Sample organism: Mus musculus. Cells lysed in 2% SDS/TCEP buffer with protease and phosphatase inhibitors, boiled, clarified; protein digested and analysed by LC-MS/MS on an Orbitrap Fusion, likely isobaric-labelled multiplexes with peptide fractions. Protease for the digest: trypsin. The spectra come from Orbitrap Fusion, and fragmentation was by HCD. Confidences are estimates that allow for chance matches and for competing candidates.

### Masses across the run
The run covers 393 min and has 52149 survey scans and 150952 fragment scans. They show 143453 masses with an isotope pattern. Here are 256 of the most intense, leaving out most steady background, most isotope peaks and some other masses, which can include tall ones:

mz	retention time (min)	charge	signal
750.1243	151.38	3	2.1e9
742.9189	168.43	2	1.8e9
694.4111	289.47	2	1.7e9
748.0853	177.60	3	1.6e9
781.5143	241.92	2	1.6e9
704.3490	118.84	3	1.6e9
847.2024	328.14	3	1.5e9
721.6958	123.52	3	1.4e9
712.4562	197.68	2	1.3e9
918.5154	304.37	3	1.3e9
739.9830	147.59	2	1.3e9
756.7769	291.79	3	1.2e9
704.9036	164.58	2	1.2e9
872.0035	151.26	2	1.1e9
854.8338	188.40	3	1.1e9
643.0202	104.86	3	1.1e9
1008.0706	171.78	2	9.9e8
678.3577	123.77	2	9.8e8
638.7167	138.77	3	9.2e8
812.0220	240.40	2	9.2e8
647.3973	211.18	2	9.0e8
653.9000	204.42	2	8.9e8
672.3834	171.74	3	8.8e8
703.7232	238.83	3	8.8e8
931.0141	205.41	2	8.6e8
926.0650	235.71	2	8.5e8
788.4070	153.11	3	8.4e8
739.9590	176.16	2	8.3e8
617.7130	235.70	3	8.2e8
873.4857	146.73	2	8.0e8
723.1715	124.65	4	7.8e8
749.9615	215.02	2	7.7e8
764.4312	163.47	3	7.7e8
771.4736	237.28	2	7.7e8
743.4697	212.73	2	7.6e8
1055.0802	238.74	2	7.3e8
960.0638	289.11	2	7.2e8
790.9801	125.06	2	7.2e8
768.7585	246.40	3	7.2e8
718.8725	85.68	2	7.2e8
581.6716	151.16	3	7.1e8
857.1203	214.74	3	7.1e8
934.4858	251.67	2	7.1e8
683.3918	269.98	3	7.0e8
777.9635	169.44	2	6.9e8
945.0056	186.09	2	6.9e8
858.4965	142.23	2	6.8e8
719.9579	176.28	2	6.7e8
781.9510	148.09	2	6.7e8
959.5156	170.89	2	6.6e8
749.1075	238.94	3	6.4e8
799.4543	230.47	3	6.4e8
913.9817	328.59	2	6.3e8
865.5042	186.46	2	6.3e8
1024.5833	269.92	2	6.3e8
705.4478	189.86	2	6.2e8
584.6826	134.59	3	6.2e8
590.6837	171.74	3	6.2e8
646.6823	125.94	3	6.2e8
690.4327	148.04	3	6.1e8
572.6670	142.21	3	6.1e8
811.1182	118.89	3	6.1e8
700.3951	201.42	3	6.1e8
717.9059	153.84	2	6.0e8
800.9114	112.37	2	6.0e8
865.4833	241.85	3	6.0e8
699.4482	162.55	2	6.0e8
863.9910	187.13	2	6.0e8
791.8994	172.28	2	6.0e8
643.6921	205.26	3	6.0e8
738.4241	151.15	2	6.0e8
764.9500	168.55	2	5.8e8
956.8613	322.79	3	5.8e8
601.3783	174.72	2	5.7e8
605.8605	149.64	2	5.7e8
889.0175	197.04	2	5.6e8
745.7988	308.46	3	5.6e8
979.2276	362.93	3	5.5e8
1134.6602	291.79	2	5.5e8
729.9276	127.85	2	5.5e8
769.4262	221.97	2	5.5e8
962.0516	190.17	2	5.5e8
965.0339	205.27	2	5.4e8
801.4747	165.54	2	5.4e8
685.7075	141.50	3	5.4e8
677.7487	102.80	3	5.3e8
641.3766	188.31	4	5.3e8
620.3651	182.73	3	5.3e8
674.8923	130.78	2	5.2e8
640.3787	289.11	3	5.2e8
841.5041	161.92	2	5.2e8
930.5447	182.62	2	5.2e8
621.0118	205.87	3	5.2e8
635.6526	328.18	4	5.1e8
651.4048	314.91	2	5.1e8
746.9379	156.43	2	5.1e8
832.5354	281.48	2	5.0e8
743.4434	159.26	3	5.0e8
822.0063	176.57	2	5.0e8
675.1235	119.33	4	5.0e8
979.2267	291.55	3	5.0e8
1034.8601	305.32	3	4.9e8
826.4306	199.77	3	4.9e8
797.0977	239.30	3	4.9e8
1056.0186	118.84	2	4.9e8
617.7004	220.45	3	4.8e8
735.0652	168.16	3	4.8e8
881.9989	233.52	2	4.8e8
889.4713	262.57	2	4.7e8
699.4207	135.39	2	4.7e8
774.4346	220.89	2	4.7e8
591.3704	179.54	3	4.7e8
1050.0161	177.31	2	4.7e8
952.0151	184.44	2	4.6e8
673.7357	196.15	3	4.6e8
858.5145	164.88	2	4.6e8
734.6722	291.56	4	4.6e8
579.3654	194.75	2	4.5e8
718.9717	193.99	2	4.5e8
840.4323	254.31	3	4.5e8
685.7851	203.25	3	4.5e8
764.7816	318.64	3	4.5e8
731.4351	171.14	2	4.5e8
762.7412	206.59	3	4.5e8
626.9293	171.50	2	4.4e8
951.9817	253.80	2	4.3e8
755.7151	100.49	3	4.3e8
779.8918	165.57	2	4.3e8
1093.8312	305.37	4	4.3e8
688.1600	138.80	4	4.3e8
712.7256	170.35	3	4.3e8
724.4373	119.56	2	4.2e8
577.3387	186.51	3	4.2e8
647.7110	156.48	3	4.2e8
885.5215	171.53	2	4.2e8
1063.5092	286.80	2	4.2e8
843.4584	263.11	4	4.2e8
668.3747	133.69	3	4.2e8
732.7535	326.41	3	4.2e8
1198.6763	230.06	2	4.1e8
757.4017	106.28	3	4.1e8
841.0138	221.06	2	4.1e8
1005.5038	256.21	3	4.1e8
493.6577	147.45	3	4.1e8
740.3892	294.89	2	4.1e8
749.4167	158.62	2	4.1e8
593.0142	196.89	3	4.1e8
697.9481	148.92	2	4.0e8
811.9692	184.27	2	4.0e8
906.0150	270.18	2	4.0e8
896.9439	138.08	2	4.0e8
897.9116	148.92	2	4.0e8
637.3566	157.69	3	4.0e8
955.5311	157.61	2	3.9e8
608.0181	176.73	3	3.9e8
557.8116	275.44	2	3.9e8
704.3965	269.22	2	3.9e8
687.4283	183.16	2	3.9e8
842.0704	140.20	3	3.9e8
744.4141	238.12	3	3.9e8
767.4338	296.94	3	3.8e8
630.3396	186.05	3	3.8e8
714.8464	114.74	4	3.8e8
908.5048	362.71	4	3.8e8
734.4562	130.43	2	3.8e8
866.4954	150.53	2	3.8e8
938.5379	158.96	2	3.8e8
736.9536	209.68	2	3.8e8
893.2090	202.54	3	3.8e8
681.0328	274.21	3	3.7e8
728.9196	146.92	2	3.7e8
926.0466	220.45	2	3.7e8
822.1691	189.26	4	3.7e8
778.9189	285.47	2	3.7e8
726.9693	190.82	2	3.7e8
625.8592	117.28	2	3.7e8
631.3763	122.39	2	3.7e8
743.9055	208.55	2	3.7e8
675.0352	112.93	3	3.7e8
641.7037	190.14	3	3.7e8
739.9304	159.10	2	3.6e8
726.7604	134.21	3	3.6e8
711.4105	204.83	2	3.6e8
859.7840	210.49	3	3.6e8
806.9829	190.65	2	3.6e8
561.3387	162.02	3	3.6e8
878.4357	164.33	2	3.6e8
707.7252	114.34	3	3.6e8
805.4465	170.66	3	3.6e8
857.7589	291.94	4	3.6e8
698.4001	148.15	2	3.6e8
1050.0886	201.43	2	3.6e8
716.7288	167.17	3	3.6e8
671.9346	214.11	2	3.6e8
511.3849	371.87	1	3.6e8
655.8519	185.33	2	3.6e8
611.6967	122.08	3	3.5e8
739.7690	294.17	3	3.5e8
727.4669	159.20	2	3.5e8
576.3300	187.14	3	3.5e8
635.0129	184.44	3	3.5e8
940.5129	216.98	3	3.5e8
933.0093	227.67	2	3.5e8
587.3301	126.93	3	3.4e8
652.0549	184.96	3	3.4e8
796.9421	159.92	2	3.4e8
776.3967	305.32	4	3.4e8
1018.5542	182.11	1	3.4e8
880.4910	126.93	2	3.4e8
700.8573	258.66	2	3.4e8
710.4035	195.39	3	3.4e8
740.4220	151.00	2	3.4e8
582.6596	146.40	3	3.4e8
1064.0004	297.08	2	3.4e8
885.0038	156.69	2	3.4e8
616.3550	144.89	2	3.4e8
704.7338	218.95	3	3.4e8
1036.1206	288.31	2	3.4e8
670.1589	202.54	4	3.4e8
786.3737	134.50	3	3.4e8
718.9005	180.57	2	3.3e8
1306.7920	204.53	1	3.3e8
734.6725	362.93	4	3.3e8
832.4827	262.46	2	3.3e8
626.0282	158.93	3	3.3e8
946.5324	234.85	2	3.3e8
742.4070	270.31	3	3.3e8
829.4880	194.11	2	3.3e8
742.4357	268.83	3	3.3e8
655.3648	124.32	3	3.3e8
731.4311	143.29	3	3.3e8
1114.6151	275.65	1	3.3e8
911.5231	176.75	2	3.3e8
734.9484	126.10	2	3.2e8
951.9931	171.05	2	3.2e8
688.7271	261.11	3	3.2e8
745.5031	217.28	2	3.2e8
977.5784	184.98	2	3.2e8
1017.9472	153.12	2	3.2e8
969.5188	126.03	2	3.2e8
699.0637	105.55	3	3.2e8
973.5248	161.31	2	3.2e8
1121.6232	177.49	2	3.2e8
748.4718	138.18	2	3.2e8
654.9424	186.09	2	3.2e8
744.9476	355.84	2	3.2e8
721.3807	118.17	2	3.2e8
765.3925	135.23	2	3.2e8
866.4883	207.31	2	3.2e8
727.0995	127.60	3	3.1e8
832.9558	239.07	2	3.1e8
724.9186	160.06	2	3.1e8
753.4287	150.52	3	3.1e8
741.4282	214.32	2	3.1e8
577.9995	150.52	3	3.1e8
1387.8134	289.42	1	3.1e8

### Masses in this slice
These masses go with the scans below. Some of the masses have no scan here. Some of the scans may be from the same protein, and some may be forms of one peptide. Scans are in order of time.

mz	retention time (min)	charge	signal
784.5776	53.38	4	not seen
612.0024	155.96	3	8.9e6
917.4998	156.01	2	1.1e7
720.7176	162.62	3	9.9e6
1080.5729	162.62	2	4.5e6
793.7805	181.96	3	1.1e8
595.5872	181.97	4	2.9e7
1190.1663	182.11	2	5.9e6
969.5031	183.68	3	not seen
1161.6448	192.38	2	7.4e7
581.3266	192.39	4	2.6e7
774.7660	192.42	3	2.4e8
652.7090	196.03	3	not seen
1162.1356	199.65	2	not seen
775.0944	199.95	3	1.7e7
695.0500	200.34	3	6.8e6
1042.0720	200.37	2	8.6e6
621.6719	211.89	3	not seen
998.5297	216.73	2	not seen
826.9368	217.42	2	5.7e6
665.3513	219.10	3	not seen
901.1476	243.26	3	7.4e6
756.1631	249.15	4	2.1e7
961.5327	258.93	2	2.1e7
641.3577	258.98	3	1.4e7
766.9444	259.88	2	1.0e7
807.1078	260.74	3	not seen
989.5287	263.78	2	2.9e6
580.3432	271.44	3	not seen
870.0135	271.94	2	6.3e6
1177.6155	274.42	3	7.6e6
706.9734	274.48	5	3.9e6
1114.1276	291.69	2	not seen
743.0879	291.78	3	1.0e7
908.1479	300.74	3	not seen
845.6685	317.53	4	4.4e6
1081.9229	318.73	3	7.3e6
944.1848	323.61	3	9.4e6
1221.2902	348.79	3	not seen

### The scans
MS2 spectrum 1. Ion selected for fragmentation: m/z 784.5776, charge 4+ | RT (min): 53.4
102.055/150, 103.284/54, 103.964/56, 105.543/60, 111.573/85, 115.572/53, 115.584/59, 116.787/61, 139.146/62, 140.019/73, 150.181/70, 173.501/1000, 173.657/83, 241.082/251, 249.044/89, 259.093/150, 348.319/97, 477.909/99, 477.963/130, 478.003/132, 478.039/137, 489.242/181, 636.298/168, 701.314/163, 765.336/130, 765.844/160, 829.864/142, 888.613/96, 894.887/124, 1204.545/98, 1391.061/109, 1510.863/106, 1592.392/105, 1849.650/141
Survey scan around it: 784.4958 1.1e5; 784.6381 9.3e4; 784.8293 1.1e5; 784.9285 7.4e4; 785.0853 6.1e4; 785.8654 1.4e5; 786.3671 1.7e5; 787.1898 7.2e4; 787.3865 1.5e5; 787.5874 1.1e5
Annotation: 489.242: y4, 636.298: b9^2, 765.844: b11^2 isotope, 102.055: imm E, 829.864: b12^2, 765.336: b11^2
Putative peptide: [TMTpro]-EEAHGEQGEEEEEEEEEEDVAENR
Estimated confidence: weak
Protein: Nischarin (Nisch, Q80TM9), if the peptide is right

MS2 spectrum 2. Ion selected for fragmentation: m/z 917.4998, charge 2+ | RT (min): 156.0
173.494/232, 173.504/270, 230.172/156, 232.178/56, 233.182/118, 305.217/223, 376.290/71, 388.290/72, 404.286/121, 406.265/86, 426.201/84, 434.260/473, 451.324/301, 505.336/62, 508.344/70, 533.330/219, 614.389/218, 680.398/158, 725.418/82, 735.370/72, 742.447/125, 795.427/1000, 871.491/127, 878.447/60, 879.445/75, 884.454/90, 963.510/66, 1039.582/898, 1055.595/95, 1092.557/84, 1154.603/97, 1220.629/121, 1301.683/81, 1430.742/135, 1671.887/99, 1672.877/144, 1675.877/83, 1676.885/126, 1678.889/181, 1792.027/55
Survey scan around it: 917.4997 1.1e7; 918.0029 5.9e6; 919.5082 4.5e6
Annotation: 795.427: b4, 1039.582: y6, 434.260: b1, 451.324: y1, 305.217: cleaved tag, 533.330: b2, 614.389: y2, 680.398: b3, 871.491: y4, 742.447: y3, 1220.629: b8, 1154.603: y7, 406.265: a1, 426.201: internal-PAEQ, 1092.557: b7, 725.418: y3-NH3, 1301.683: y8, 963.510: b6, 505.336: a2
Putative peptide: [TMTpro]-EVFDPAEQYK[TMTpro]
Estimated confidence: very strong
Protein: Caspase-6 (Casp6, O08738)

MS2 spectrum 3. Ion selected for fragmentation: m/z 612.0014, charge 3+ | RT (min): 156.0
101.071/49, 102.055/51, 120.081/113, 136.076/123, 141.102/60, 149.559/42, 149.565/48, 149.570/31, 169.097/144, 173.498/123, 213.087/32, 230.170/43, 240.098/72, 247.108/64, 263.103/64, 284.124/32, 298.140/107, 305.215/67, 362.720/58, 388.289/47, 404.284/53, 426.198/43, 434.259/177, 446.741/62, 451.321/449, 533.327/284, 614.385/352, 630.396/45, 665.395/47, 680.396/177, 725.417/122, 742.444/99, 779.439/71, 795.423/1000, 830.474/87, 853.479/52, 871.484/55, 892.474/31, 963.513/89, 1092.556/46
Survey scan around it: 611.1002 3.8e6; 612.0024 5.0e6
Same neutral mass as scan 2, at another charge and at about the same time. Recurring here: scan 2's b3, b4, b6, b7, y1, y2, y3 and y4.
Annotation: 795.423: b4, 451.321: y1, 614.385: y2, 533.327: b2, 680.396: b3, 434.259: b1, 169.097: internal-PA, 136.076: imm Y, 725.417: y3-NH3, 120.081: imm F, 298.140: internal-PAE, 742.444: y3, 963.513: b6, 305.215: cleaved tag, 263.103: internal-FD, 141.102: internal-PA-CO, 871.484: y4, 853.479: y4-H2O, 102.055: imm E, 101.071: imm Q, 1092.556: b7, 426.198: internal-PAEQ, 213.087: internal-DP, 284.124: internal-DPA, 892.474: b5
Putative peptide: [TMTpro]-EVFDPAEQYK[TMTpro]
Estimated confidence: very strong
Protein: Caspase-6 (Casp6, O08738)
Likely also present: [TMTpro]-VFNNPQAESVGIVR (3+), giving 630.396: y6, 665.395: b3, 779.439: b4, 830.474: y8

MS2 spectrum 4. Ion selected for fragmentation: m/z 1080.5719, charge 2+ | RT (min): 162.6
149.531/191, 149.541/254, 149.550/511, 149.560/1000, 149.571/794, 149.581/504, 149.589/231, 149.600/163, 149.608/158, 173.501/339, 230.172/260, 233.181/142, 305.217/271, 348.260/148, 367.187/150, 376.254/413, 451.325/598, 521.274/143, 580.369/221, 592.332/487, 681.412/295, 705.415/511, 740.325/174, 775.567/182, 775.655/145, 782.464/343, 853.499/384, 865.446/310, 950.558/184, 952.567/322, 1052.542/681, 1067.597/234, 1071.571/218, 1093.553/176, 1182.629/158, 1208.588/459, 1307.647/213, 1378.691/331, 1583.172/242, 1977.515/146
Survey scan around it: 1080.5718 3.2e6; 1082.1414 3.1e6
Annotation: 451.325: y1, 705.415: b4, 592.332: b3, 1208.588: b8, 376.254: b1, 853.499: y5, 782.464: y4, 1378.691: b10, 952.567: y6, 865.446: b5, 681.412: y3, 305.217: cleaved tag, 1067.597: y7, 580.369: y2, 1071.571: prec-H2O^2, 1307.647: b9, 1093.553: b7, 1182.629: y8, 348.260: a1
Putative peptide: [TMTpro]-ASEIC[Carbamidomethyl]LDDVATTEK[TMTpro]
Estimated confidence: very strong
Protein: Nischarin (Nisch, Q80TM9)

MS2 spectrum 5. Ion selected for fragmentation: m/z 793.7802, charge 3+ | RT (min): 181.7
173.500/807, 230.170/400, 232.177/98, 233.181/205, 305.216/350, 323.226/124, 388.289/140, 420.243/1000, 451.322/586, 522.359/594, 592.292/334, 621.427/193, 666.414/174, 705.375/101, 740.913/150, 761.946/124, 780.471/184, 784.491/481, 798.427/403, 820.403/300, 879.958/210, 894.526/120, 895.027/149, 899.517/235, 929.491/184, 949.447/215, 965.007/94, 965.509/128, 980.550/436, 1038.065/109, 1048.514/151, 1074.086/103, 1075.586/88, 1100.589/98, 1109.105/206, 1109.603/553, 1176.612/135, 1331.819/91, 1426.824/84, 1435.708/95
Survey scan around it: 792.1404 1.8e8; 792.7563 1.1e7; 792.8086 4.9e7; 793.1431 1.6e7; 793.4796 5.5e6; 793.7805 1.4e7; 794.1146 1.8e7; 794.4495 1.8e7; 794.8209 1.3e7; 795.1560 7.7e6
Annotation: 420.243: b1, 522.359: y2, 451.322: y1, 784.491: y4, 980.550: y12^2, 798.427: b9^2, 305.216: cleaved tag, 592.292: b3, 820.403: b5, 899.517: y5, 949.447: b6, 879.958: b10^2, 621.427: y3, 780.471: y8^2, 929.491: b11^2, 666.414: y6^2, 1048.514: b7, 740.913: b8^2, 895.027: y10^2 isotope, 965.509: b12^2 isotope, 894.526: y10^2, 705.375: b4, 965.007: b12^2, 1331.819: y6
Putative peptide: [TMTpro]-N[Deamidated]GDLDEVK[TMTpro]DYVAK[TMTpro]
Estimated confidence: very strong
Protein: Myotrophin (Mtpn, P62774)

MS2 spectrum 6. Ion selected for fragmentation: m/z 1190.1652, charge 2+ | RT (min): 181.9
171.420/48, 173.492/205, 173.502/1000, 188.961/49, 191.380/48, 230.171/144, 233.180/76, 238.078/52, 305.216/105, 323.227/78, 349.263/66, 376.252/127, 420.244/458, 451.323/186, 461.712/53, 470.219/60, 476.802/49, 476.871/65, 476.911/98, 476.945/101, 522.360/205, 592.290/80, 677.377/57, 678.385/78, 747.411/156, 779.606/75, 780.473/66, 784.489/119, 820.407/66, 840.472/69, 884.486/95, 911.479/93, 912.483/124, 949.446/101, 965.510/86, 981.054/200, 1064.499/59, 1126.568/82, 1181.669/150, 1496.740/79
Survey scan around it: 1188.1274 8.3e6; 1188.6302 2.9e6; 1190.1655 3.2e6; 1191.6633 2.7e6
The same neutral mass as scan 5, at another charge and at about the same time. Recurring here: scan 5's b1, b3, b5, b6, y1, y2, y4 and y8^2.
Annotation: 420.244: b1, 522.360: y2, 451.323: y1, 1181.669: prec-NH3^2, 784.489: y4, 305.216: cleaved tag, 949.446: b6, 592.290: b3, 820.407: b5, 780.473: y8^2
Putative peptide: [TMTpro]-N[Deamidated]GDLDEVK[TMTpro]DYVAK[TMTpro]
Estimated confidence: very strong
Protein: Myotrophin (Mtpn, P62774)

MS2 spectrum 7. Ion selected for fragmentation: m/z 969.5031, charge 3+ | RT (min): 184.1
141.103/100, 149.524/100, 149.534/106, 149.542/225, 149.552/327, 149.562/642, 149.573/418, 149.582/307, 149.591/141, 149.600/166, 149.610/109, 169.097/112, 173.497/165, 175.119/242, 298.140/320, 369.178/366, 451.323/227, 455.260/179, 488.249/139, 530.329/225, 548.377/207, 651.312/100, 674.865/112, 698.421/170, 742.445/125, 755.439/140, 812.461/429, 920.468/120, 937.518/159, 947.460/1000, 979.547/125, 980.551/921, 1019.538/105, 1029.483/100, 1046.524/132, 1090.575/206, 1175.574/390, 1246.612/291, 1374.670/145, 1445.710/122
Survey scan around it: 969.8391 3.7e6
Annotation: 947.460: y8, 980.551: b9, 812.461: b7, 1175.574: y10, 369.178: internal-APAE, 298.140: internal-PAE, 1246.612: y11, 175.119: y1, 530.329: b3, 698.421: b5, 1374.670: y12, 755.439: b6, 488.249: y4, 1046.524: y9, 1445.710: y13, 169.097: internal-PA, 651.312: y5, 141.103: internal-PA-CO
Putative peptide: [TMTpro]-GPAPAGGPAPAEALAQAEVPAQYPSER
Estimated confidence: very strong
Protein: Nischarin (Nisch, Q80TM9)

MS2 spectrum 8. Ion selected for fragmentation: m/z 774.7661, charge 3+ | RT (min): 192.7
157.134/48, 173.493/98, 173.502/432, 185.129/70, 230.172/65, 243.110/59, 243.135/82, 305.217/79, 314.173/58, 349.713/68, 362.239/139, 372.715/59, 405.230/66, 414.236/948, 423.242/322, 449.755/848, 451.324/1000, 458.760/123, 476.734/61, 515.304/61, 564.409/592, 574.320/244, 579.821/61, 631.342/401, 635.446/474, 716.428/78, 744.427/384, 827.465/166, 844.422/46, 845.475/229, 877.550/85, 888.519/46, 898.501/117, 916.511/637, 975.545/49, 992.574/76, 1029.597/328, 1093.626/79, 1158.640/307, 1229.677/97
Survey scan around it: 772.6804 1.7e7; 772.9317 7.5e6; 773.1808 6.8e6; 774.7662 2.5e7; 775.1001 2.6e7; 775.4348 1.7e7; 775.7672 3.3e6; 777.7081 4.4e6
Annotation: 451.324: y1, 916.511: b7, 564.409: y2, 635.446: y3, 631.342: b4, 744.427: b5, 1029.597: b8, 1158.640: b9, 574.320: b3, 845.475: b6, 827.465: b6-H2O, 362.239: b1, 898.501: b7-H2O, 1229.677: b10, 877.550: y5, 243.135: internal-LE, 305.217: cleaved tag, 1093.626: y7, 716.428: a5, 992.574: y6, 185.129: internal-AL, 243.110: internal-NQ, 314.173: internal-ALE, 975.545: y6-NH3, 157.134: internal-AL-CO, 888.519: a7
Putative peptide: [TMTpro]-GPDGLTALEATDNQAIK[TMTpro]
Estimated confidence: very strong
Protein: Myotrophin (Mtpn, P62774)

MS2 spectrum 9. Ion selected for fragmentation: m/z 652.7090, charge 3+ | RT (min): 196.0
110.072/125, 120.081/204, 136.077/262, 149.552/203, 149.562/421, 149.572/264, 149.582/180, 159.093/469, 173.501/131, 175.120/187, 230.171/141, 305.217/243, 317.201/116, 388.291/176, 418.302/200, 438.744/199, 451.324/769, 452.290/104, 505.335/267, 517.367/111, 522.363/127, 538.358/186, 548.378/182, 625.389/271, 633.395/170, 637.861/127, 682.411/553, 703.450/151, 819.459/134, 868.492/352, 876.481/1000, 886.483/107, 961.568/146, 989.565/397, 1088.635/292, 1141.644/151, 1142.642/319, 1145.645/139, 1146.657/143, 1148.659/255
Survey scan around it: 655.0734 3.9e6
Annotation: 876.481: b6, 451.324: y1, 682.411: y4, 159.093: imm W, 989.565: b7, 868.492: y5, 1088.635: b8, 625.389: y3, 505.335: b2, 305.217: cleaved tag, 538.358: y2, 633.395: b3, 961.568: a7, 819.459: b5
Putative peptide: [TMTpro]-SIQADGLVWGSSK[TMTpro]
Estimated confidence: very strong
Protein: Elongation factor 1-beta (Eef1b, O70251)

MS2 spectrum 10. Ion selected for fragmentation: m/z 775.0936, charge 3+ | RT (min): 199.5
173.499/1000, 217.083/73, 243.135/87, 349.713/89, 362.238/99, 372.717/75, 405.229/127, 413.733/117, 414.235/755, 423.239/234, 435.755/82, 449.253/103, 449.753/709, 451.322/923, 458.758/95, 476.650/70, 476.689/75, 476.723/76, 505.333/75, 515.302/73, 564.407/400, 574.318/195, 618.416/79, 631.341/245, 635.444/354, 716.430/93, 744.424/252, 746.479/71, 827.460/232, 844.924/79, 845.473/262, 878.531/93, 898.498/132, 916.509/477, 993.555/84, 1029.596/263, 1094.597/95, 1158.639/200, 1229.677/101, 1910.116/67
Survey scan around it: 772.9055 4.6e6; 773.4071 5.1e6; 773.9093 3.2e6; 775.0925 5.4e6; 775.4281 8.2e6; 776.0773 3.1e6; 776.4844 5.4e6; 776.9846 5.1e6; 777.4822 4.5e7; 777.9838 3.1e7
Compared with scan 8, the neutral mass is about 0.98 Da heavier. The peaks in common include scan 8's b6, b7, b8, b9, b10, y1, y2 and y3. Moved by the same mass: scan 8's y5 to 878.531, y6 to 993.555, y7 to 1094.597.
Annotation: 451.322: y1, 916.509: b7, 564.407: y2, 635.444: y3, 1029.596: b8, 845.473: b6, 744.424: b5, 631.341: b4, 827.460: b6-H2O, 1158.639: b9, 574.318: b3, 898.498: b7-H2O, 1229.677: b10, 362.238: b1, 1094.597: y7, 716.430: a5, 878.531: y5, 243.135: internal-LE, 993.555: y6, 618.416: y3-NH3, 217.083: internal-TD, 746.479: y4-NH3
Putative peptide: [TMTpro]-GPDGLTALEATDN[Deamidated]QAIK[TMTpro]
Estimated confidence: moderate
Other contenders: [TMTpro]-GPDGLTALEATDNQ[Deamidated]AIK[TMTpro] - very weak
Protein: Myotrophin (Mtpn, P62774)

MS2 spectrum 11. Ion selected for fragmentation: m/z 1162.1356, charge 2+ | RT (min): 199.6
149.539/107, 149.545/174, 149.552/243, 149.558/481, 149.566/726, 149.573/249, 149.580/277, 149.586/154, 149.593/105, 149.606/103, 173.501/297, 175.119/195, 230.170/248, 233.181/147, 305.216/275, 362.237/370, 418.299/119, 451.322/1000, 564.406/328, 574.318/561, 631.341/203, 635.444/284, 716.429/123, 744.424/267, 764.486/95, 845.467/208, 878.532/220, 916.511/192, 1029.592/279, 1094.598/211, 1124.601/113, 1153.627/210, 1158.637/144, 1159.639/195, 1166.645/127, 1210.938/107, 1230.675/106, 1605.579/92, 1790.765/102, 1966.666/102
Against scan 8, this peptide measures about 0.98 Da heavier. Shared peaks include scan 8's b5, b6, b7, b8, b9, y1, y2 and y3. Shifted by that mass: that scan's y5 to 878.532, y7 to 1094.598.
Annotation: 451.322: y1, 574.318: b3, 362.237: b1, 564.406: y2, 635.444: y3, 1029.592: b8, 305.216: cleaved tag, 744.424: b5, 878.532: y5, 1094.598: y7, 1153.627: prec-NH3^2, 845.467: b6, 631.341: b4, 1159.639: b9 isotope, 916.511: b7, 1158.637: b9, 716.429: a5, 764.486: y4
Putative peptide: [TMTpro]-GPDGLTALEATDNQ[Deamidated]AIK[TMTpro]
Estimated confidence: very strong
Protein: Myotrophin (Mtpn, P62774)

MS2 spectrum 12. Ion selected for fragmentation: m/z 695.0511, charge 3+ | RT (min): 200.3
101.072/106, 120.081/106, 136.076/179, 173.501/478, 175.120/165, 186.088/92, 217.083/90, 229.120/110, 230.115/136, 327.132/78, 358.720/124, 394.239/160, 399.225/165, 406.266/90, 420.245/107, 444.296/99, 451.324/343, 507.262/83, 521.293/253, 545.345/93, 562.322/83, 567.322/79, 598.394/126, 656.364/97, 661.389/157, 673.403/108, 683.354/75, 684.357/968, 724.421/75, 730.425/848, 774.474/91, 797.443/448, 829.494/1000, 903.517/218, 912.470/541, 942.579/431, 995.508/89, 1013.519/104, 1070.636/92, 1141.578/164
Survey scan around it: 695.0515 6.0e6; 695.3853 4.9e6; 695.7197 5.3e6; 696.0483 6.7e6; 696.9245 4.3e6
Annotation: 829.494: y8, 684.357: b3, 730.425: y7, 912.470: b5, 797.443: b4, 942.579: y9, 521.293: b2, 136.076: imm Y, 175.120: y1, 1141.578: b7, 230.115: internal-TQ, 229.120: internal-LD, 673.403: y6, 420.245: b1, 101.072: imm Q, 1013.519: b6, 444.296: y4, 656.364: a3, 545.345: y5, 186.088: internal-GQ, 1070.636: y10, 217.083: internal-DT, 995.508: b6-H2O
Putative peptide: [TMTpro]-DTYLDTQIVGQTGVIR
Estimated confidence: very strong
Protein: Transcription elongation factor SPT5 (Supt5h, O55201)

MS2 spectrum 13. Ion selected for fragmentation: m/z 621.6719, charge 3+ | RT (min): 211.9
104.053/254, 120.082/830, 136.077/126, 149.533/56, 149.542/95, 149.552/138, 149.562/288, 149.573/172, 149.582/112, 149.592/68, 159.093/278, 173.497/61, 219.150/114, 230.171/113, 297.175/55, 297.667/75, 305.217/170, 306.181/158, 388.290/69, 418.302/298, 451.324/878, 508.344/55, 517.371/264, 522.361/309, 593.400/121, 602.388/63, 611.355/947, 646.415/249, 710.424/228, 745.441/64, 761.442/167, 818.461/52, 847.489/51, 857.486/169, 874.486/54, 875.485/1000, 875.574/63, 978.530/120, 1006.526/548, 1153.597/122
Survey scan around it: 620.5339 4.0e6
Annotation: 875.485: b6, 611.355: y2, 451.324: y1, 120.082: imm F, 1006.526: b7, 418.302: b1, 517.371: b2, 104.053: imm M, 646.415: b3, 710.424: y3, 305.217: cleaved tag, 857.486: y4, 761.442: b4, 306.181: y2^2, 1153.597: b8, 978.530: a7, 297.667: y2-NH3^2, 818.461: b5, 847.489: a6
Putative peptide: [TMTpro]-LVEN[Deamidated]GGMFVC[Carbamidomethyl]K[TMTpro]
Estimated confidence: very strong
Protein: Transcription elongation factor SPT5 (Supt5h, O55201)

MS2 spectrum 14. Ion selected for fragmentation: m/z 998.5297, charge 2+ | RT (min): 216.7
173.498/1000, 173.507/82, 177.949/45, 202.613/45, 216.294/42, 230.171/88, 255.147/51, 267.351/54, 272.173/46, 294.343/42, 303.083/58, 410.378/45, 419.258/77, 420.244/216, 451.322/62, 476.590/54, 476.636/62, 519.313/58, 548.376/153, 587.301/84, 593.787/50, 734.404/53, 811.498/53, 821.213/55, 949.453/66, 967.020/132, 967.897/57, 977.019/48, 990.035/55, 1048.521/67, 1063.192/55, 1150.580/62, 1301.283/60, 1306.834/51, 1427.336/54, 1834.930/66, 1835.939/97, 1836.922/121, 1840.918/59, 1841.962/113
Annotation: 420.244: b1, 587.301: y5, 1048.521: y10, 949.453: y9, 519.313: b2, 734.404: b4, 255.147: y2-NH3, 272.173: y2
Putative peptide: [TMTpro]-DVTNLTVGGFTPMSPR
Estimated confidence: strong
Protein: Transcription elongation factor SPT5 (Supt5h, O55201)

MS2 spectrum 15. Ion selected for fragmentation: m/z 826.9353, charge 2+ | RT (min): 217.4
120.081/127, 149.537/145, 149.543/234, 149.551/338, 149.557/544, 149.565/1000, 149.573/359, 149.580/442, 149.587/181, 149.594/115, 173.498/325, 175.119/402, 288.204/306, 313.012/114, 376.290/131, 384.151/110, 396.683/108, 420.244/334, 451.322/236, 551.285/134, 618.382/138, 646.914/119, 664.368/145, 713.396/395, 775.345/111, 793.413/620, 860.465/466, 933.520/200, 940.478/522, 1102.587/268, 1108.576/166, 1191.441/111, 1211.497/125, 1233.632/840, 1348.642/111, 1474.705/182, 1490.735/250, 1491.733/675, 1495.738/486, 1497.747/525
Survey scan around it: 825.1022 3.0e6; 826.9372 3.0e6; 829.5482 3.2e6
Annotation: 1233.632: y10, 793.413: b4, 940.478: b5, 860.465: y7, 175.119: y1, 713.396: y6, 420.244: b1, 288.204: y2, 1102.587: y9, 1108.576: b7, 664.368: b3, 551.285: b2, 120.081: imm F, 1348.642: b9-NH3
Putative peptide: [TMTpro]-DMLEFPAQELR
Estimated confidence: very strong
Protein: Transcription elongation factor SPT5 (Supt5h, O55201)

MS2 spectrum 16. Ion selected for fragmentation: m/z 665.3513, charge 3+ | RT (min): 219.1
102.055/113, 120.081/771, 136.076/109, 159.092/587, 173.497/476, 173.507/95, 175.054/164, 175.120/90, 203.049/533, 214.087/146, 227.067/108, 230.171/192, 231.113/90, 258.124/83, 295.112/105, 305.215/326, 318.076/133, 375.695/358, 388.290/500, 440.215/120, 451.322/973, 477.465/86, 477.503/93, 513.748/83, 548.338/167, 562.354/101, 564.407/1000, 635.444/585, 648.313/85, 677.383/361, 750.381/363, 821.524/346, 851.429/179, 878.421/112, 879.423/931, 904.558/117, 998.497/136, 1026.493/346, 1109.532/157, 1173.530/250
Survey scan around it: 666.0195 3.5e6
Annotation: 564.407: y2, 451.322: y1, 879.423: b4, 120.081: imm F, 159.092: imm W, 635.444: y3, 203.049: b1, 750.381: b3, 677.383: internal-DK[TMTpro]E, 375.695: b3^2, 821.524: y4, 1026.493: b5, 305.215: cleaved tag, 1173.530: b6, 851.429: a4, 548.338: internal-DK[TMTpro], 175.054: a1, 1109.532: b6-CH4SO, 998.497: a5, 318.076: b2, 440.215: b4^2, 904.558: y5-CH4SO, 102.055: imm E, 295.112: internal-FM[Oxidation], 562.354: internal-K[TMTpro]E, 258.124: internal-WA, 513.748: b5^2
Putative peptide: [Acetyl]-C[Carbamidomethyl]DK[TMTpro]EFM[Oxidation]WALK[TMTpro]
Estimated confidence: very strong
Protein: Myotrophin (Mtpn, P62774)

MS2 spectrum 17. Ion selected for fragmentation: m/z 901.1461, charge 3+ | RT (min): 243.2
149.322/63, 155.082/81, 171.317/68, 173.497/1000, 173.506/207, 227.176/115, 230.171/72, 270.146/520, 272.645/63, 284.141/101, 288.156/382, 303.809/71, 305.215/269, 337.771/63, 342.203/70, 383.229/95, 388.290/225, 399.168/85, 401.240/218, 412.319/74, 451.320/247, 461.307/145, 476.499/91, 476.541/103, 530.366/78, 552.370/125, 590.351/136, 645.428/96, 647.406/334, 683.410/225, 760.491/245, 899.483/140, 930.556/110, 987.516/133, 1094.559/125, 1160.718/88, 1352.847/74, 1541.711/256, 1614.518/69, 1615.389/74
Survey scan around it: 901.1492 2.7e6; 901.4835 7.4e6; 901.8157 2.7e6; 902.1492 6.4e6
Annotation: 270.146: b3-H2O, 288.156: b3, 647.406: internal-DVK[TMTpro], 305.215: cleaved tag, 1541.711: y10, 451.320: y1, 760.491: internal-LDVK[TMTpro], 683.410: y3, 401.240: b4, 899.483: y5, 987.516: y11^2, 552.370: y2, 1094.559: y13^2, 383.229: b4-H2O, 1160.718: b8, 399.168: internal-PWD, 342.203: y3^2
Putative peptide: SSILLDVK[TMTpro]PWDDETDMTK[TMTpro]
Estimated confidence: very strong
Protein: Elongation factor 1-beta (Eef1b, O70251)

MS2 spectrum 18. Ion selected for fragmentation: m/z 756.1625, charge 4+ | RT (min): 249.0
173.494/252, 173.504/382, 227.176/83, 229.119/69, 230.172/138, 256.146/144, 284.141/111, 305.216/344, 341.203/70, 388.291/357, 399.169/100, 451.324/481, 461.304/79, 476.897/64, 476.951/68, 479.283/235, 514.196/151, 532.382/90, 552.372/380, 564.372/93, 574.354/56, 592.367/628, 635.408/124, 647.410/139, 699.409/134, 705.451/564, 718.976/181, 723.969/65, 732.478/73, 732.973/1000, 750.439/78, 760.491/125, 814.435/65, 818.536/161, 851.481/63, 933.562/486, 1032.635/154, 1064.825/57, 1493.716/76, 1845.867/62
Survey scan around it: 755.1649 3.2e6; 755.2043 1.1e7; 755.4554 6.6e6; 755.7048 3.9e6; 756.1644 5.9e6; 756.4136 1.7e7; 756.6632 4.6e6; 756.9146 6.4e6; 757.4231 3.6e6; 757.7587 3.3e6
Annotation: 732.973: b8^2, 592.367: b3, 705.451: b4, 933.562: b6, 451.324: y1, 552.372: y2, 305.216: cleaved tag, 479.283: b2, 818.536: b5, 1032.635: b7, 514.196: internal-PWDD, 256.146: internal-PW-CO, 647.410: internal-DVK[TMTpro], 699.409: y3, 760.491: internal-LDVK[TMTpro], 635.408: y3-CH4SO, 284.141: internal-PW, 399.169: internal-PWD, 564.372: a3, 532.382: internal-VK[TMTpro], 227.176: internal-IL, 750.439: y4-CH4SO, 1493.716: y10-CH4SO, 341.203: y3-H2O^2, 229.119: internal-LD, 723.969: b8-H2O^2, 814.435: y4, 851.481: y5-CH4SO, 574.354: b3-H2O
Putative peptide: [TMTpro]-SSILLDVK[TMTpro]PWDDETDM[Oxidation]TK[TMTpro]
Estimated confidence: very strong
Protein: Elongation factor 1-beta (Eef1b, O70251)

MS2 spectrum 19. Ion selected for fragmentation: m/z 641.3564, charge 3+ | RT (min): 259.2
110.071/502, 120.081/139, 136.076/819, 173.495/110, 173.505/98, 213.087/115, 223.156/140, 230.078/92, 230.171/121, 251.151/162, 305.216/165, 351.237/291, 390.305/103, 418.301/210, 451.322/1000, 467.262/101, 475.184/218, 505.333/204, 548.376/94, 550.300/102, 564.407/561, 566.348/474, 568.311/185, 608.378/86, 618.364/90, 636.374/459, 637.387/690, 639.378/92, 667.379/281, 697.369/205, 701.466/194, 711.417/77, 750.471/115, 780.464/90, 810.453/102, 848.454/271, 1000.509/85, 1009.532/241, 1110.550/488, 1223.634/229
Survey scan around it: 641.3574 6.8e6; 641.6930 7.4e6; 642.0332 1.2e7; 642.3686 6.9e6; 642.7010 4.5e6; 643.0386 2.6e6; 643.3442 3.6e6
Annotation: 451.322: y1, 136.076: imm Y, 637.387: y3, 566.348: y2, 667.379: b7, 1009.532: b10, 568.311: b6, 305.216: cleaved tag, 750.471: y4, 550.300: b6-H2O, 467.262: internal-PAGLQ, 230.078: internal-ND, 780.464: b8
Putative peptide: TPAGLQVLNDYLADK[TMTpro]
Estimated confidence: very strong
Protein: Elongation factor 1-beta (Eef1b, O70251)

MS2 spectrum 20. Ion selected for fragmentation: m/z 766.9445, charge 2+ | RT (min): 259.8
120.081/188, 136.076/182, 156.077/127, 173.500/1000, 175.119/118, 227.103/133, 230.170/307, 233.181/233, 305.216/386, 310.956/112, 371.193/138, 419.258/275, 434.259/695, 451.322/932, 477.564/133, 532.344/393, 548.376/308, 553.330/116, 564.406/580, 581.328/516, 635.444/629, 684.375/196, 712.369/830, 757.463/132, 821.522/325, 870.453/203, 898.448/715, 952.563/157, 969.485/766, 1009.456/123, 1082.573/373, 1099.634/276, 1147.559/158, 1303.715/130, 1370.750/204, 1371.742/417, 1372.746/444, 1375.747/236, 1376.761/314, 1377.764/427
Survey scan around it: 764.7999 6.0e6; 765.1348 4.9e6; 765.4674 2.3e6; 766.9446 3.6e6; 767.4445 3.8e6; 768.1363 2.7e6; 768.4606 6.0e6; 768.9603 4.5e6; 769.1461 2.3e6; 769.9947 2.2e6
Against scan 16, this peptide measures about 461.16 Da lighter. Recurring here: that scan's y1, y2, y3 and y4. Moved by the same mass: that scan's b6 to 712.369 (b3 here).
Annotation: 451.322: y1, 712.369: b3, 969.485: b5, 898.448: b4, 434.259: b1, 635.444: y3, 564.406: y2, 581.328: b2, 305.216: cleaved tag, 1082.573: b6, 821.522: y4, 1099.634: y6, 870.453: a4, 684.375: a3, 120.081: imm F, 952.563: y5, 553.330: a2
Putative peptide: [TMTpro]-EFMWALK[TMTpro]
Estimated confidence: very strong
Protein: Myotrophin (Mtpn, P62774)

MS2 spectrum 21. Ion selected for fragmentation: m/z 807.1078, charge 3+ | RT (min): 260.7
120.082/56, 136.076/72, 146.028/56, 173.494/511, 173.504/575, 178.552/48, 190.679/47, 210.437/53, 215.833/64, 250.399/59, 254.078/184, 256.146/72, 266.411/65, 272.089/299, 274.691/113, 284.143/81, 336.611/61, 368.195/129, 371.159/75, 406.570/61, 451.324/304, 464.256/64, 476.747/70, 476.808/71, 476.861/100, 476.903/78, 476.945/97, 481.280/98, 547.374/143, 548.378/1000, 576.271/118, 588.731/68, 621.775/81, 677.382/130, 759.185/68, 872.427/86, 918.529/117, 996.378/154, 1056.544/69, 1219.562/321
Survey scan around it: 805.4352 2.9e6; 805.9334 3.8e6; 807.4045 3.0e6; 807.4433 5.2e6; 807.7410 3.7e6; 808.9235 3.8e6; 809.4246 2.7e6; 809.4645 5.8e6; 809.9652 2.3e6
Annotation: 548.378: y2, 451.324: y1, 274.691: y2^2, 476.808: b3^2, 1056.544: y6, 464.256: y5^2
Putative peptide: [TMTpro]-K[TMTpro]SQPGPC[Carbamidomethyl]EMM[Oxidation]TPK[TMTpro]
Estimated confidence: very weak
Other contenders: [TMTpro]-K[TMTpro]SQPGPC[Carbamidomethyl]EM[Oxidation]MTPK[TMTpro] - very weak
Protein: A-kinase anchor protein 6 (Akap6, Q2VEB4), if the peptide is right

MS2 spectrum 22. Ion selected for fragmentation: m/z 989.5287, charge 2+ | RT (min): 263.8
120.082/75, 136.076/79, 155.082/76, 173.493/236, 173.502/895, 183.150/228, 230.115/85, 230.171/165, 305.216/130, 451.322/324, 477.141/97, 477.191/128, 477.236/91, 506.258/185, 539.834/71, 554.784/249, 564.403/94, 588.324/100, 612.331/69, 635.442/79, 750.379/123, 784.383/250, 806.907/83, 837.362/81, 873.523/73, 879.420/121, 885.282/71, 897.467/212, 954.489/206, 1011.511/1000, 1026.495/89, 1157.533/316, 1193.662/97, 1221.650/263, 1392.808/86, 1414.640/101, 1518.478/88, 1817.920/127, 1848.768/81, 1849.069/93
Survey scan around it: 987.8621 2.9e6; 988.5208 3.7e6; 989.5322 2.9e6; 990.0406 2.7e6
Compared with scan 16, this peptide measures about 15.99 Da lighter. Recurring here: that scan's b3, b4, b5, y1, y2 and y3. Moved by the same mass: that scan's b6 to 1157.533.
Annotation: 451.322: y1, 1157.533: b6, 305.216: cleaved tag, 750.379: b3, 879.420: b4, 1414.640: b8, 564.403: y2, 1026.495: b5, 635.442: y3, 120.082: imm F
Putative peptide: [Acetyl]-C[Carbamidomethyl]DK[TMTpro]EFMWALK[TMTpro]
Estimated confidence: very strong
Protein: Myotrophin (Mtpn, P62774)

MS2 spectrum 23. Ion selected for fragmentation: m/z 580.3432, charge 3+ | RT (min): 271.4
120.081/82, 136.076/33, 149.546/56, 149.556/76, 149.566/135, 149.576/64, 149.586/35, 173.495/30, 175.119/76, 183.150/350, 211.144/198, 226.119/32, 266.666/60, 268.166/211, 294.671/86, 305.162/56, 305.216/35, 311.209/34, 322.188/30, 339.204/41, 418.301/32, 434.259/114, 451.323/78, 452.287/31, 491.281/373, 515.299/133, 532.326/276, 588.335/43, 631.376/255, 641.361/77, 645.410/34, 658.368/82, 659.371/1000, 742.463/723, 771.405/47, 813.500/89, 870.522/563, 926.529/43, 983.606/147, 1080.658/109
Annotation: 659.371: b4, 742.463: y6, 870.522: y8, 491.281: b2, 183.150: internal-PL-CO, 532.326: y4, 631.376: a4, 268.166: internal-PLG, 211.144: internal-PL, 983.606: y9, 515.299: y4-NH3, 434.259: b1, 1080.658: y10, 813.500: y7, 120.081: imm F, 641.361: b4-H2O, 175.119: y1, 266.666: y4^2, 305.162: y2-NH3, 926.529: b7, 588.335: b3, 339.204: internal-APLG, 305.216: cleaved tag, 645.410: y5, 226.119: internal-GPA, 322.188: y2
Putative peptide: [TMTpro]-EGPAPLGAPLPIFR
Estimated confidence: very strong
Protein: Fatty acid desaturase 3 (Fads3, Q9JJE7)

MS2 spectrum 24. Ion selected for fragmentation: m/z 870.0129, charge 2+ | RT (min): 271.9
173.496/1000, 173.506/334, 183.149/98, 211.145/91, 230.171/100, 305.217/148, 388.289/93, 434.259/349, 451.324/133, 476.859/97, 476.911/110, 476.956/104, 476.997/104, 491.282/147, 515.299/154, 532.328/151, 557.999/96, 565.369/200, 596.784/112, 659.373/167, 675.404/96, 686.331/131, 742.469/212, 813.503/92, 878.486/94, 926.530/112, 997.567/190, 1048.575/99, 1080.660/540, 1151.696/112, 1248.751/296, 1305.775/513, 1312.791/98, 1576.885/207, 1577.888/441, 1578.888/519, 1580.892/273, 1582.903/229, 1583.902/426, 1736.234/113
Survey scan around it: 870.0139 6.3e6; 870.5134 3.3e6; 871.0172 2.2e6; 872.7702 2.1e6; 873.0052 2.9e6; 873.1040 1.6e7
Same neutral mass as scan 23, at another charge. Shared peaks include scan 23's b1, b2, b4, b7, y4, y6, y7 and y10.
Annotation: 1080.660: y10, 1305.775: y13, 434.259: b1, 1248.751: y12, 742.469: y6, 997.567: b8, 659.373: b4, 515.299: y4-NH3, 532.328: y4, 305.217: cleaved tag, 491.282: b2, 1151.696: y11, 926.530: b7, 813.503: y7
Putative peptide: [TMTpro]-EGPAPLGAPLPIFR
Estimated confidence: very strong
Protein: Fatty acid desaturase 3 (Fads3, Q9JJE7)

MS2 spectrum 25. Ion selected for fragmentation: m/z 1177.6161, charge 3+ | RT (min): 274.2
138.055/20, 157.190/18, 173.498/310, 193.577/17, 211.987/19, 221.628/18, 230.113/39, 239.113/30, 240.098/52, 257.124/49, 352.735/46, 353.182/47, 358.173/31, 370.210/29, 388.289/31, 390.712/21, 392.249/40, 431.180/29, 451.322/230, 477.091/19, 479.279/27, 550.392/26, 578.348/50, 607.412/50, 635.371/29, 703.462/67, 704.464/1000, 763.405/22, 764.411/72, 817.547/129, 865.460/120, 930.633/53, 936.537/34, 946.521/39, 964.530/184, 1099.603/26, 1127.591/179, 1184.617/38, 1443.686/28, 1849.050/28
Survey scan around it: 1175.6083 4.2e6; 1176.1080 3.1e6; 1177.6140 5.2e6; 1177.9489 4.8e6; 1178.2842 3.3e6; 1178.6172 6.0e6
Annotation: 704.464: y4, 451.322: y1, 964.530: b7, 1127.591: b8, 817.547: y5, 865.460: b6, 764.411: b5, 930.633: y6, 607.412: y3, 578.348: b3, 257.124: internal-QQ, 352.735: y4^2, 392.249: b1, 230.113: internal-TQ, 946.521: b7-H2O, 1184.617: b9, 936.537: a7, 358.173: internal-TQQ, 431.180: internal-LSDD, 635.371: b4, 370.210: internal-QQL, 1443.686: b12, 479.279: b2, 1099.603: a8, 550.392: y2
Putative peptide: [TMTpro]-SSVGETVYGGSDELSDDITQQQLLPGVK[TMTpro]
Estimated confidence: very strong
Protein: Transcription elongation factor SPT5 (Supt5h, O55201)

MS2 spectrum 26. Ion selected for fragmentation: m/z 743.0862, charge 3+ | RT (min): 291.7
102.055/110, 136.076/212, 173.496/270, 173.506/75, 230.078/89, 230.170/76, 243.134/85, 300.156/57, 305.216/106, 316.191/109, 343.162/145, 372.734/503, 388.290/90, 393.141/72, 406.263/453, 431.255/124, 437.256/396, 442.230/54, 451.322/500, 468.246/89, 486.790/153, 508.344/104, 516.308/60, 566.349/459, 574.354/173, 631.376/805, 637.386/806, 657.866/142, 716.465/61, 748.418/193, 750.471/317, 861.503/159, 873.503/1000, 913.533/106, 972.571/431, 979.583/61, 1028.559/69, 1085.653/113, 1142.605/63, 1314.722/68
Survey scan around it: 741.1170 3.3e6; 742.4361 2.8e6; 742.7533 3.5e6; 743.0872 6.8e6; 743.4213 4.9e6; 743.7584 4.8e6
Relative to scan 19, this peptide measures about 305.19 Da heavier. The peaks in common include that scan's y1, y2, y3 and y4. Moved by the same mass: that scan's b6 to 873.503, b7 to 972.571, b8 to 1085.653, b10 to 1314.722.
Annotation: 873.503: b6, 637.386: y3, 631.376: b4, 451.322: y1, 566.349: y2, 406.263: b1, 972.571: b7, 750.471: y4, 136.076: imm Y, 574.354: b3, 343.162: internal-LND, 1085.653: b8, 913.533: y5, 305.216: cleaved tag, 468.246: internal-PAGLQ[Deamidated], 230.078: internal-ND, 243.134: internal-LQ[Deamidated], 393.141: internal-NDY, 1028.559: y6, 1314.722: b10, 1142.605: y7, 300.156: internal-GLQ[Deamidated], 442.230: internal-VLND
Putative peptide: [TMTpro]-TPAGLQ[Deamidated]VLNDYLADK[TMTpro]
Estimated confidence: very strong
Protein: Elongation factor 1-beta (Eef1b, O70251)

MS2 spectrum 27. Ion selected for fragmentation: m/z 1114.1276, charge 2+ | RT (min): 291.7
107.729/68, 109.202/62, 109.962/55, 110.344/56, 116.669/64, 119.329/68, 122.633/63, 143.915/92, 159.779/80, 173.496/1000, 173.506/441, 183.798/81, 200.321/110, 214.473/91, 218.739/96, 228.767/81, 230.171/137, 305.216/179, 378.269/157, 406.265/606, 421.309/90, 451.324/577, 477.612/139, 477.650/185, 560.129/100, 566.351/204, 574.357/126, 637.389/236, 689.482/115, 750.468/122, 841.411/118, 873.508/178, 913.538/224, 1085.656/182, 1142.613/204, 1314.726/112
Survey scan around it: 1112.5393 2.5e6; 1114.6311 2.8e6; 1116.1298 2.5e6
The same neutral mass as scan 26, at another charge and at about the same time. Recurring here: that scan's b8, b10, y1, y2, y3, y4, y5 and y7.
Annotation: 406.265: b1, 451.324: y1, 637.389: y3, 913.538: y5, 566.351: y2, 1142.613: y7, 1085.656: b8, 305.216: cleaved tag, 873.508: b6, 378.269: a1, 574.357: b3, 750.468: y4, 1314.726: b10
Putative peptide: [TMTpro]-TPAGLQ[Deamidated]VLNDYLADK[TMTpro]
Estimated confidence: strong
Protein: Elongation factor 1-beta (Eef1b, O70251)

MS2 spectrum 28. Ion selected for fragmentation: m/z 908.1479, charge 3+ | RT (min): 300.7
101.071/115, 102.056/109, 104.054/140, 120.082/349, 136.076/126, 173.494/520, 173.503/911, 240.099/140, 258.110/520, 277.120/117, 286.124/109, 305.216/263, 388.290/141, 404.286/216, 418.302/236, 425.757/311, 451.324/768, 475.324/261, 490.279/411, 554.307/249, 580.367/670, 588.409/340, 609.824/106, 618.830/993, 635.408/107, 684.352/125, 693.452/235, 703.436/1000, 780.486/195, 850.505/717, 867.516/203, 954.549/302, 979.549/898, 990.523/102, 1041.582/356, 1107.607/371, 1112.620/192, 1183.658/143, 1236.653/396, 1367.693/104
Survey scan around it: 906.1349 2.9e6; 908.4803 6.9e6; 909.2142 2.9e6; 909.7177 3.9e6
Annotation: -
Putative peptide: no confident match

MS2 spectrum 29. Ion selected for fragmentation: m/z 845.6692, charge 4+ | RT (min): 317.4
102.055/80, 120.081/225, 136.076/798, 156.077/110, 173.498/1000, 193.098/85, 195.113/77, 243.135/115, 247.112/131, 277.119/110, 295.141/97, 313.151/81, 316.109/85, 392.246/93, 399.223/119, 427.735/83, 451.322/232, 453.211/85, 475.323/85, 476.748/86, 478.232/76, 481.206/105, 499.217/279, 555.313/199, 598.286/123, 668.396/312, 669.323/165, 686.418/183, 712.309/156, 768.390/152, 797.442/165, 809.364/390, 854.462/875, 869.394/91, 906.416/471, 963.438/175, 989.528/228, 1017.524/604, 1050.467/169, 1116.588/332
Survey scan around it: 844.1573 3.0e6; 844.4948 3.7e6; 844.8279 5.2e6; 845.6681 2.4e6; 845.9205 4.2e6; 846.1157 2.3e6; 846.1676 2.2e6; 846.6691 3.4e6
Annotation: 854.462: b5, 136.076: imm Y, 1017.524: b6, 906.416: y8, 809.364: y7, 1116.588: b7, 668.396: b3, 499.217: internal-PSQAD, 989.528: a6, 120.081: imm F, 555.313: b2, 963.438: y9, 1050.467: y10, 797.442: b4, 712.309: y6, 598.286: internal-PSQADV, 243.135: internal-IE, 277.119: internal-FE, 156.077: y1, 295.141: internal-PSQ-H2O, 392.246: b1, 316.109: y2, 313.151: internal-PSQ, 102.055: imm E, 195.113: internal-PP, 478.232: internal-PPPAD
Putative peptide: [TMTpro]-SYIEGYVPSQADVAVFEAVSGPPPADLC[Carbamidomethyl]H
Estimated confidence: very strong
Protein: Elongation factor 1-beta (Eef1b, O70251)

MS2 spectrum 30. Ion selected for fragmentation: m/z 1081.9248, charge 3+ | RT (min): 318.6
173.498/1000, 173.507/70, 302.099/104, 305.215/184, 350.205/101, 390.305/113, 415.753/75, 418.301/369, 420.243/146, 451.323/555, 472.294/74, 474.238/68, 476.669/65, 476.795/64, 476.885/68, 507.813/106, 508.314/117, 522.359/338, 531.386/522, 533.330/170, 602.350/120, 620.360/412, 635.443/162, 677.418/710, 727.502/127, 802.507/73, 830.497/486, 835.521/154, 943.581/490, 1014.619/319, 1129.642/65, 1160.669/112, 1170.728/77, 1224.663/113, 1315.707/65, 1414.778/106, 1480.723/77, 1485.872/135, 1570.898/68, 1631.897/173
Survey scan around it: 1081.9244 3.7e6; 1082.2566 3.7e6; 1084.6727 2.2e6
Annotation: -
Putative peptide: no confident match

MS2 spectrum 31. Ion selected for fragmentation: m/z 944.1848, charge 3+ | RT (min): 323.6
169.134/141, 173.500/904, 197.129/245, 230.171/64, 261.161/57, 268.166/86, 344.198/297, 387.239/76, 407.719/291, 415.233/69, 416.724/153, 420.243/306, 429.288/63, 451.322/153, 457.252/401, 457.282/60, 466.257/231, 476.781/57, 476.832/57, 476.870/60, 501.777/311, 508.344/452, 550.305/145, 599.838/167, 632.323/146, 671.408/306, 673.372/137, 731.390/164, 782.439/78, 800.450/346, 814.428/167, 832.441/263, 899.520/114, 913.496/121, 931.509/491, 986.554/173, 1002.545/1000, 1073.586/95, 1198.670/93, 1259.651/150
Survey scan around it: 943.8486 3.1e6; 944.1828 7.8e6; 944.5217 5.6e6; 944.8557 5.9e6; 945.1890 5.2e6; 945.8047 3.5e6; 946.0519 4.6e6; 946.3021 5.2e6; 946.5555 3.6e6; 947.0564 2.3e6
Annotation: 1002.545: b7, 931.509: b6, 508.344: y2, 800.450: y4, 420.243: b1, 671.408: y3, 344.198: internal-PVF, 832.441: b5, 197.129: internal-PV, 986.554: y6, 814.428: b5-H2O, 731.390: b4, 451.322: y1, 1259.651: y9, 632.323: b3, 169.134: internal-PV-CO, 913.496: b6-H2O, 899.520: y5, 1073.586: y7, 1198.670: b9, 268.166: internal-VAP, 782.439: y4-H2O, 415.233: internal-APVF, 457.282: internal-PVFL, 261.161: internal-FL
Putative peptide: [TMTpro]-DPDVTVAPVFLLGESSVEYGK[TMTpro]
Estimated confidence: very strong
Protein: Fatty acid desaturase 3 (Fads3, Q9JJE7)

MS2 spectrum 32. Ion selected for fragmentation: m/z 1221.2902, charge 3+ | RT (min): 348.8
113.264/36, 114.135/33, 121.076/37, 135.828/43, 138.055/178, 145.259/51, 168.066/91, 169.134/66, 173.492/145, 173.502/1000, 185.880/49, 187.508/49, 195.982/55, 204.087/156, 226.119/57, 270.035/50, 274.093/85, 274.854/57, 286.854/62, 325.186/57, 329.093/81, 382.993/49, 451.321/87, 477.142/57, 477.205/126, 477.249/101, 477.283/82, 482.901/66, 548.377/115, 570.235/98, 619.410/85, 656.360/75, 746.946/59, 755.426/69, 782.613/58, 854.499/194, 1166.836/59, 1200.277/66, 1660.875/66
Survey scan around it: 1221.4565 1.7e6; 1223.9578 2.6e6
Annotation: -
Putative peptide: unassigned

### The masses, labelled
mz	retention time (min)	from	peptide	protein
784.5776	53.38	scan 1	[TMTpro]-EEAHGEQGEEEEEEEEEEDVAENR (uncertain)	Nisch, if the peptide is right
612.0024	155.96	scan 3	[TMTpro]-EVFDPAEQYK[TMTpro]	Casp6
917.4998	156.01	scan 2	[TMTpro]-EVFDPAEQYK[TMTpro]	Casp6
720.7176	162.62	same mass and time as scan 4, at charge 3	[TMTpro]-ASEIC[Carbamidomethyl]LDDVATTEK[TMTpro]	Nisch
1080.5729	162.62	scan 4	[TMTpro]-ASEIC[Carbamidomethyl]LDDVATTEK[TMTpro]	Nisch
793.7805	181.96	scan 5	[TMTpro]-N[Deamidated]GDLDEVK[TMTpro]DYVAK[TMTpro]	Mtpn
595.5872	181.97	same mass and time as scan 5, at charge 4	[TMTpro]-N[Deamidated]GDLDEVK[TMTpro]DYVAK[TMTpro]	Mtpn
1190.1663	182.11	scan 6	[TMTpro]-N[Deamidated]GDLDEVK[TMTpro]DYVAK[TMTpro]	Mtpn
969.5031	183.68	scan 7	[TMTpro]-GPAPAGGPAPAEALAQAEVPAQYPSER	Nisch
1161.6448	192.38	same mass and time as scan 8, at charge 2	[TMTpro]-GPDGLTALEATDNQAIK[TMTpro]	Mtpn
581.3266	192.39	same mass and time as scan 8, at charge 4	[TMTpro]-GPDGLTALEATDNQAIK[TMTpro]	Mtpn
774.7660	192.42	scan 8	[TMTpro]-GPDGLTALEATDNQAIK[TMTpro]	Mtpn
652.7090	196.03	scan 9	[TMTpro]-SIQADGLVWGSSK[TMTpro]	Eef1b
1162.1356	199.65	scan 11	[TMTpro]-GPDGLTALEATDNQ[Deamidated]AIK[TMTpro]	Mtpn
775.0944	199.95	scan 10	[TMTpro]-GPDGLTALEATDN[Deamidated]QAIK[TMTpro] (site uncertain)	Mtpn
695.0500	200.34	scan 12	[TMTpro]-DTYLDTQIVGQTGVIR	Supt5h
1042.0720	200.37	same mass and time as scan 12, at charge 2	[TMTpro]-DTYLDTQIVGQTGVIR	Supt5h
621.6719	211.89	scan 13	[TMTpro]-LVEN[Deamidated]GGMFVC[Carbamidomethyl]K[TMTpro]	Supt5h
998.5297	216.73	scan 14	[TMTpro]-DVTNLTVGGFTPMSPR	Supt5h
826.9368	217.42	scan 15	[TMTpro]-DMLEFPAQELR	Supt5h
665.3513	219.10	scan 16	[Acetyl]-C[Carbamidomethyl]DK[TMTpro]EFM[Oxidation]WALK[TMTpro]	Mtpn
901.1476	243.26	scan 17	SSILLDVK[TMTpro]PWDDETDMTK[TMTpro]	Eef1b
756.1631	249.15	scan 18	[TMTpro]-SSILLDVK[TMTpro]PWDDETDM[Oxidation]TK[TMTpro]	Eef1b
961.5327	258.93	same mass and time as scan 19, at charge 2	TPAGLQVLNDYLADK[TMTpro]	Eef1b
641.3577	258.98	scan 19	TPAGLQVLNDYLADK[TMTpro]	Eef1b
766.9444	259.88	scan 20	[TMTpro]-EFMWALK[TMTpro]	Mtpn
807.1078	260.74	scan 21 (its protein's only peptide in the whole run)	[TMTpro]-K[TMTpro]SQPGPC[Carbamidomethyl]EMM[Oxidation]TPK[TMTpro] (only a guess)	Akap6, if the peptide is right (rests on one peptide)
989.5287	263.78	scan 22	[Acetyl]-C[Carbamidomethyl]DK[TMTpro]EFMWALK[TMTpro]	Mtpn
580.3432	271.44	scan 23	[TMTpro]-EGPAPLGAPLPIFR	Fads3
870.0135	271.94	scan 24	[TMTpro]-EGPAPLGAPLPIFR	Fads3
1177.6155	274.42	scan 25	[TMTpro]-SSVGETVYGGSDELSDDITQQQLLPGVK[TMTpro]	Supt5h
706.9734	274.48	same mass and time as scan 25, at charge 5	[TMTpro]-SSVGETVYGGSDELSDDITQQQLLPGVK[TMTpro]	Supt5h
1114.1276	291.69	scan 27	[TMTpro]-TPAGLQ[Deamidated]VLNDYLADK[TMTpro]	Eef1b
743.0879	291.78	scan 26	[TMTpro]-TPAGLQ[Deamidated]VLNDYLADK[TMTpro]	Eef1b
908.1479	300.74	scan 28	no label	-
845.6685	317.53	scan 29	[TMTpro]-SYIEGYVPSQADVAVFEAVSGPPPADLC[Carbamidomethyl]H	Eef1b
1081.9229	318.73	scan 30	no label	-
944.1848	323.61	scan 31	[TMTpro]-DPDVTVAPVFLLGESSVEYGK[TMTpro]	Fads3
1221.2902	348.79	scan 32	no label	-

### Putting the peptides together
- Scans 4 and 7: 2 peptides of Nischarin (Nisch, Q80TM9). These scans cover residues 434-447 and 1173-1199 of its 1593 residues. Scan 1 may belong here too.
- Scans 5, 6, 8, 10, 11, 16, 20 and 22: 4 peptides of Myotrophin (Mtpn, P62774). These scans cover residues 2-24 and 98-114 of its 118 residues.
- Scans 9, 17, 18, 19, 26, 27 and 29: 4 peptides of Elongation factor 1-beta (Eef1b, O70251). These scans cover residues 8-51, 140-157 and 164-176 of its 225 residues.
- Scans 12, 13, 14, 15 and 25: 5 peptides of Transcription elongation factor SPT5 (Supt5h, O55201). These scans cover residues 146-173, 457-467, 627-637, 651-666 and 984-999 of its 1082 residues.
- Scans 23, 24 and 31: 2 peptides of Fatty acid desaturase 3 (Fads3, Q9JJE7). These scans cover residues 15-28 and 236-256 of its 449 residues.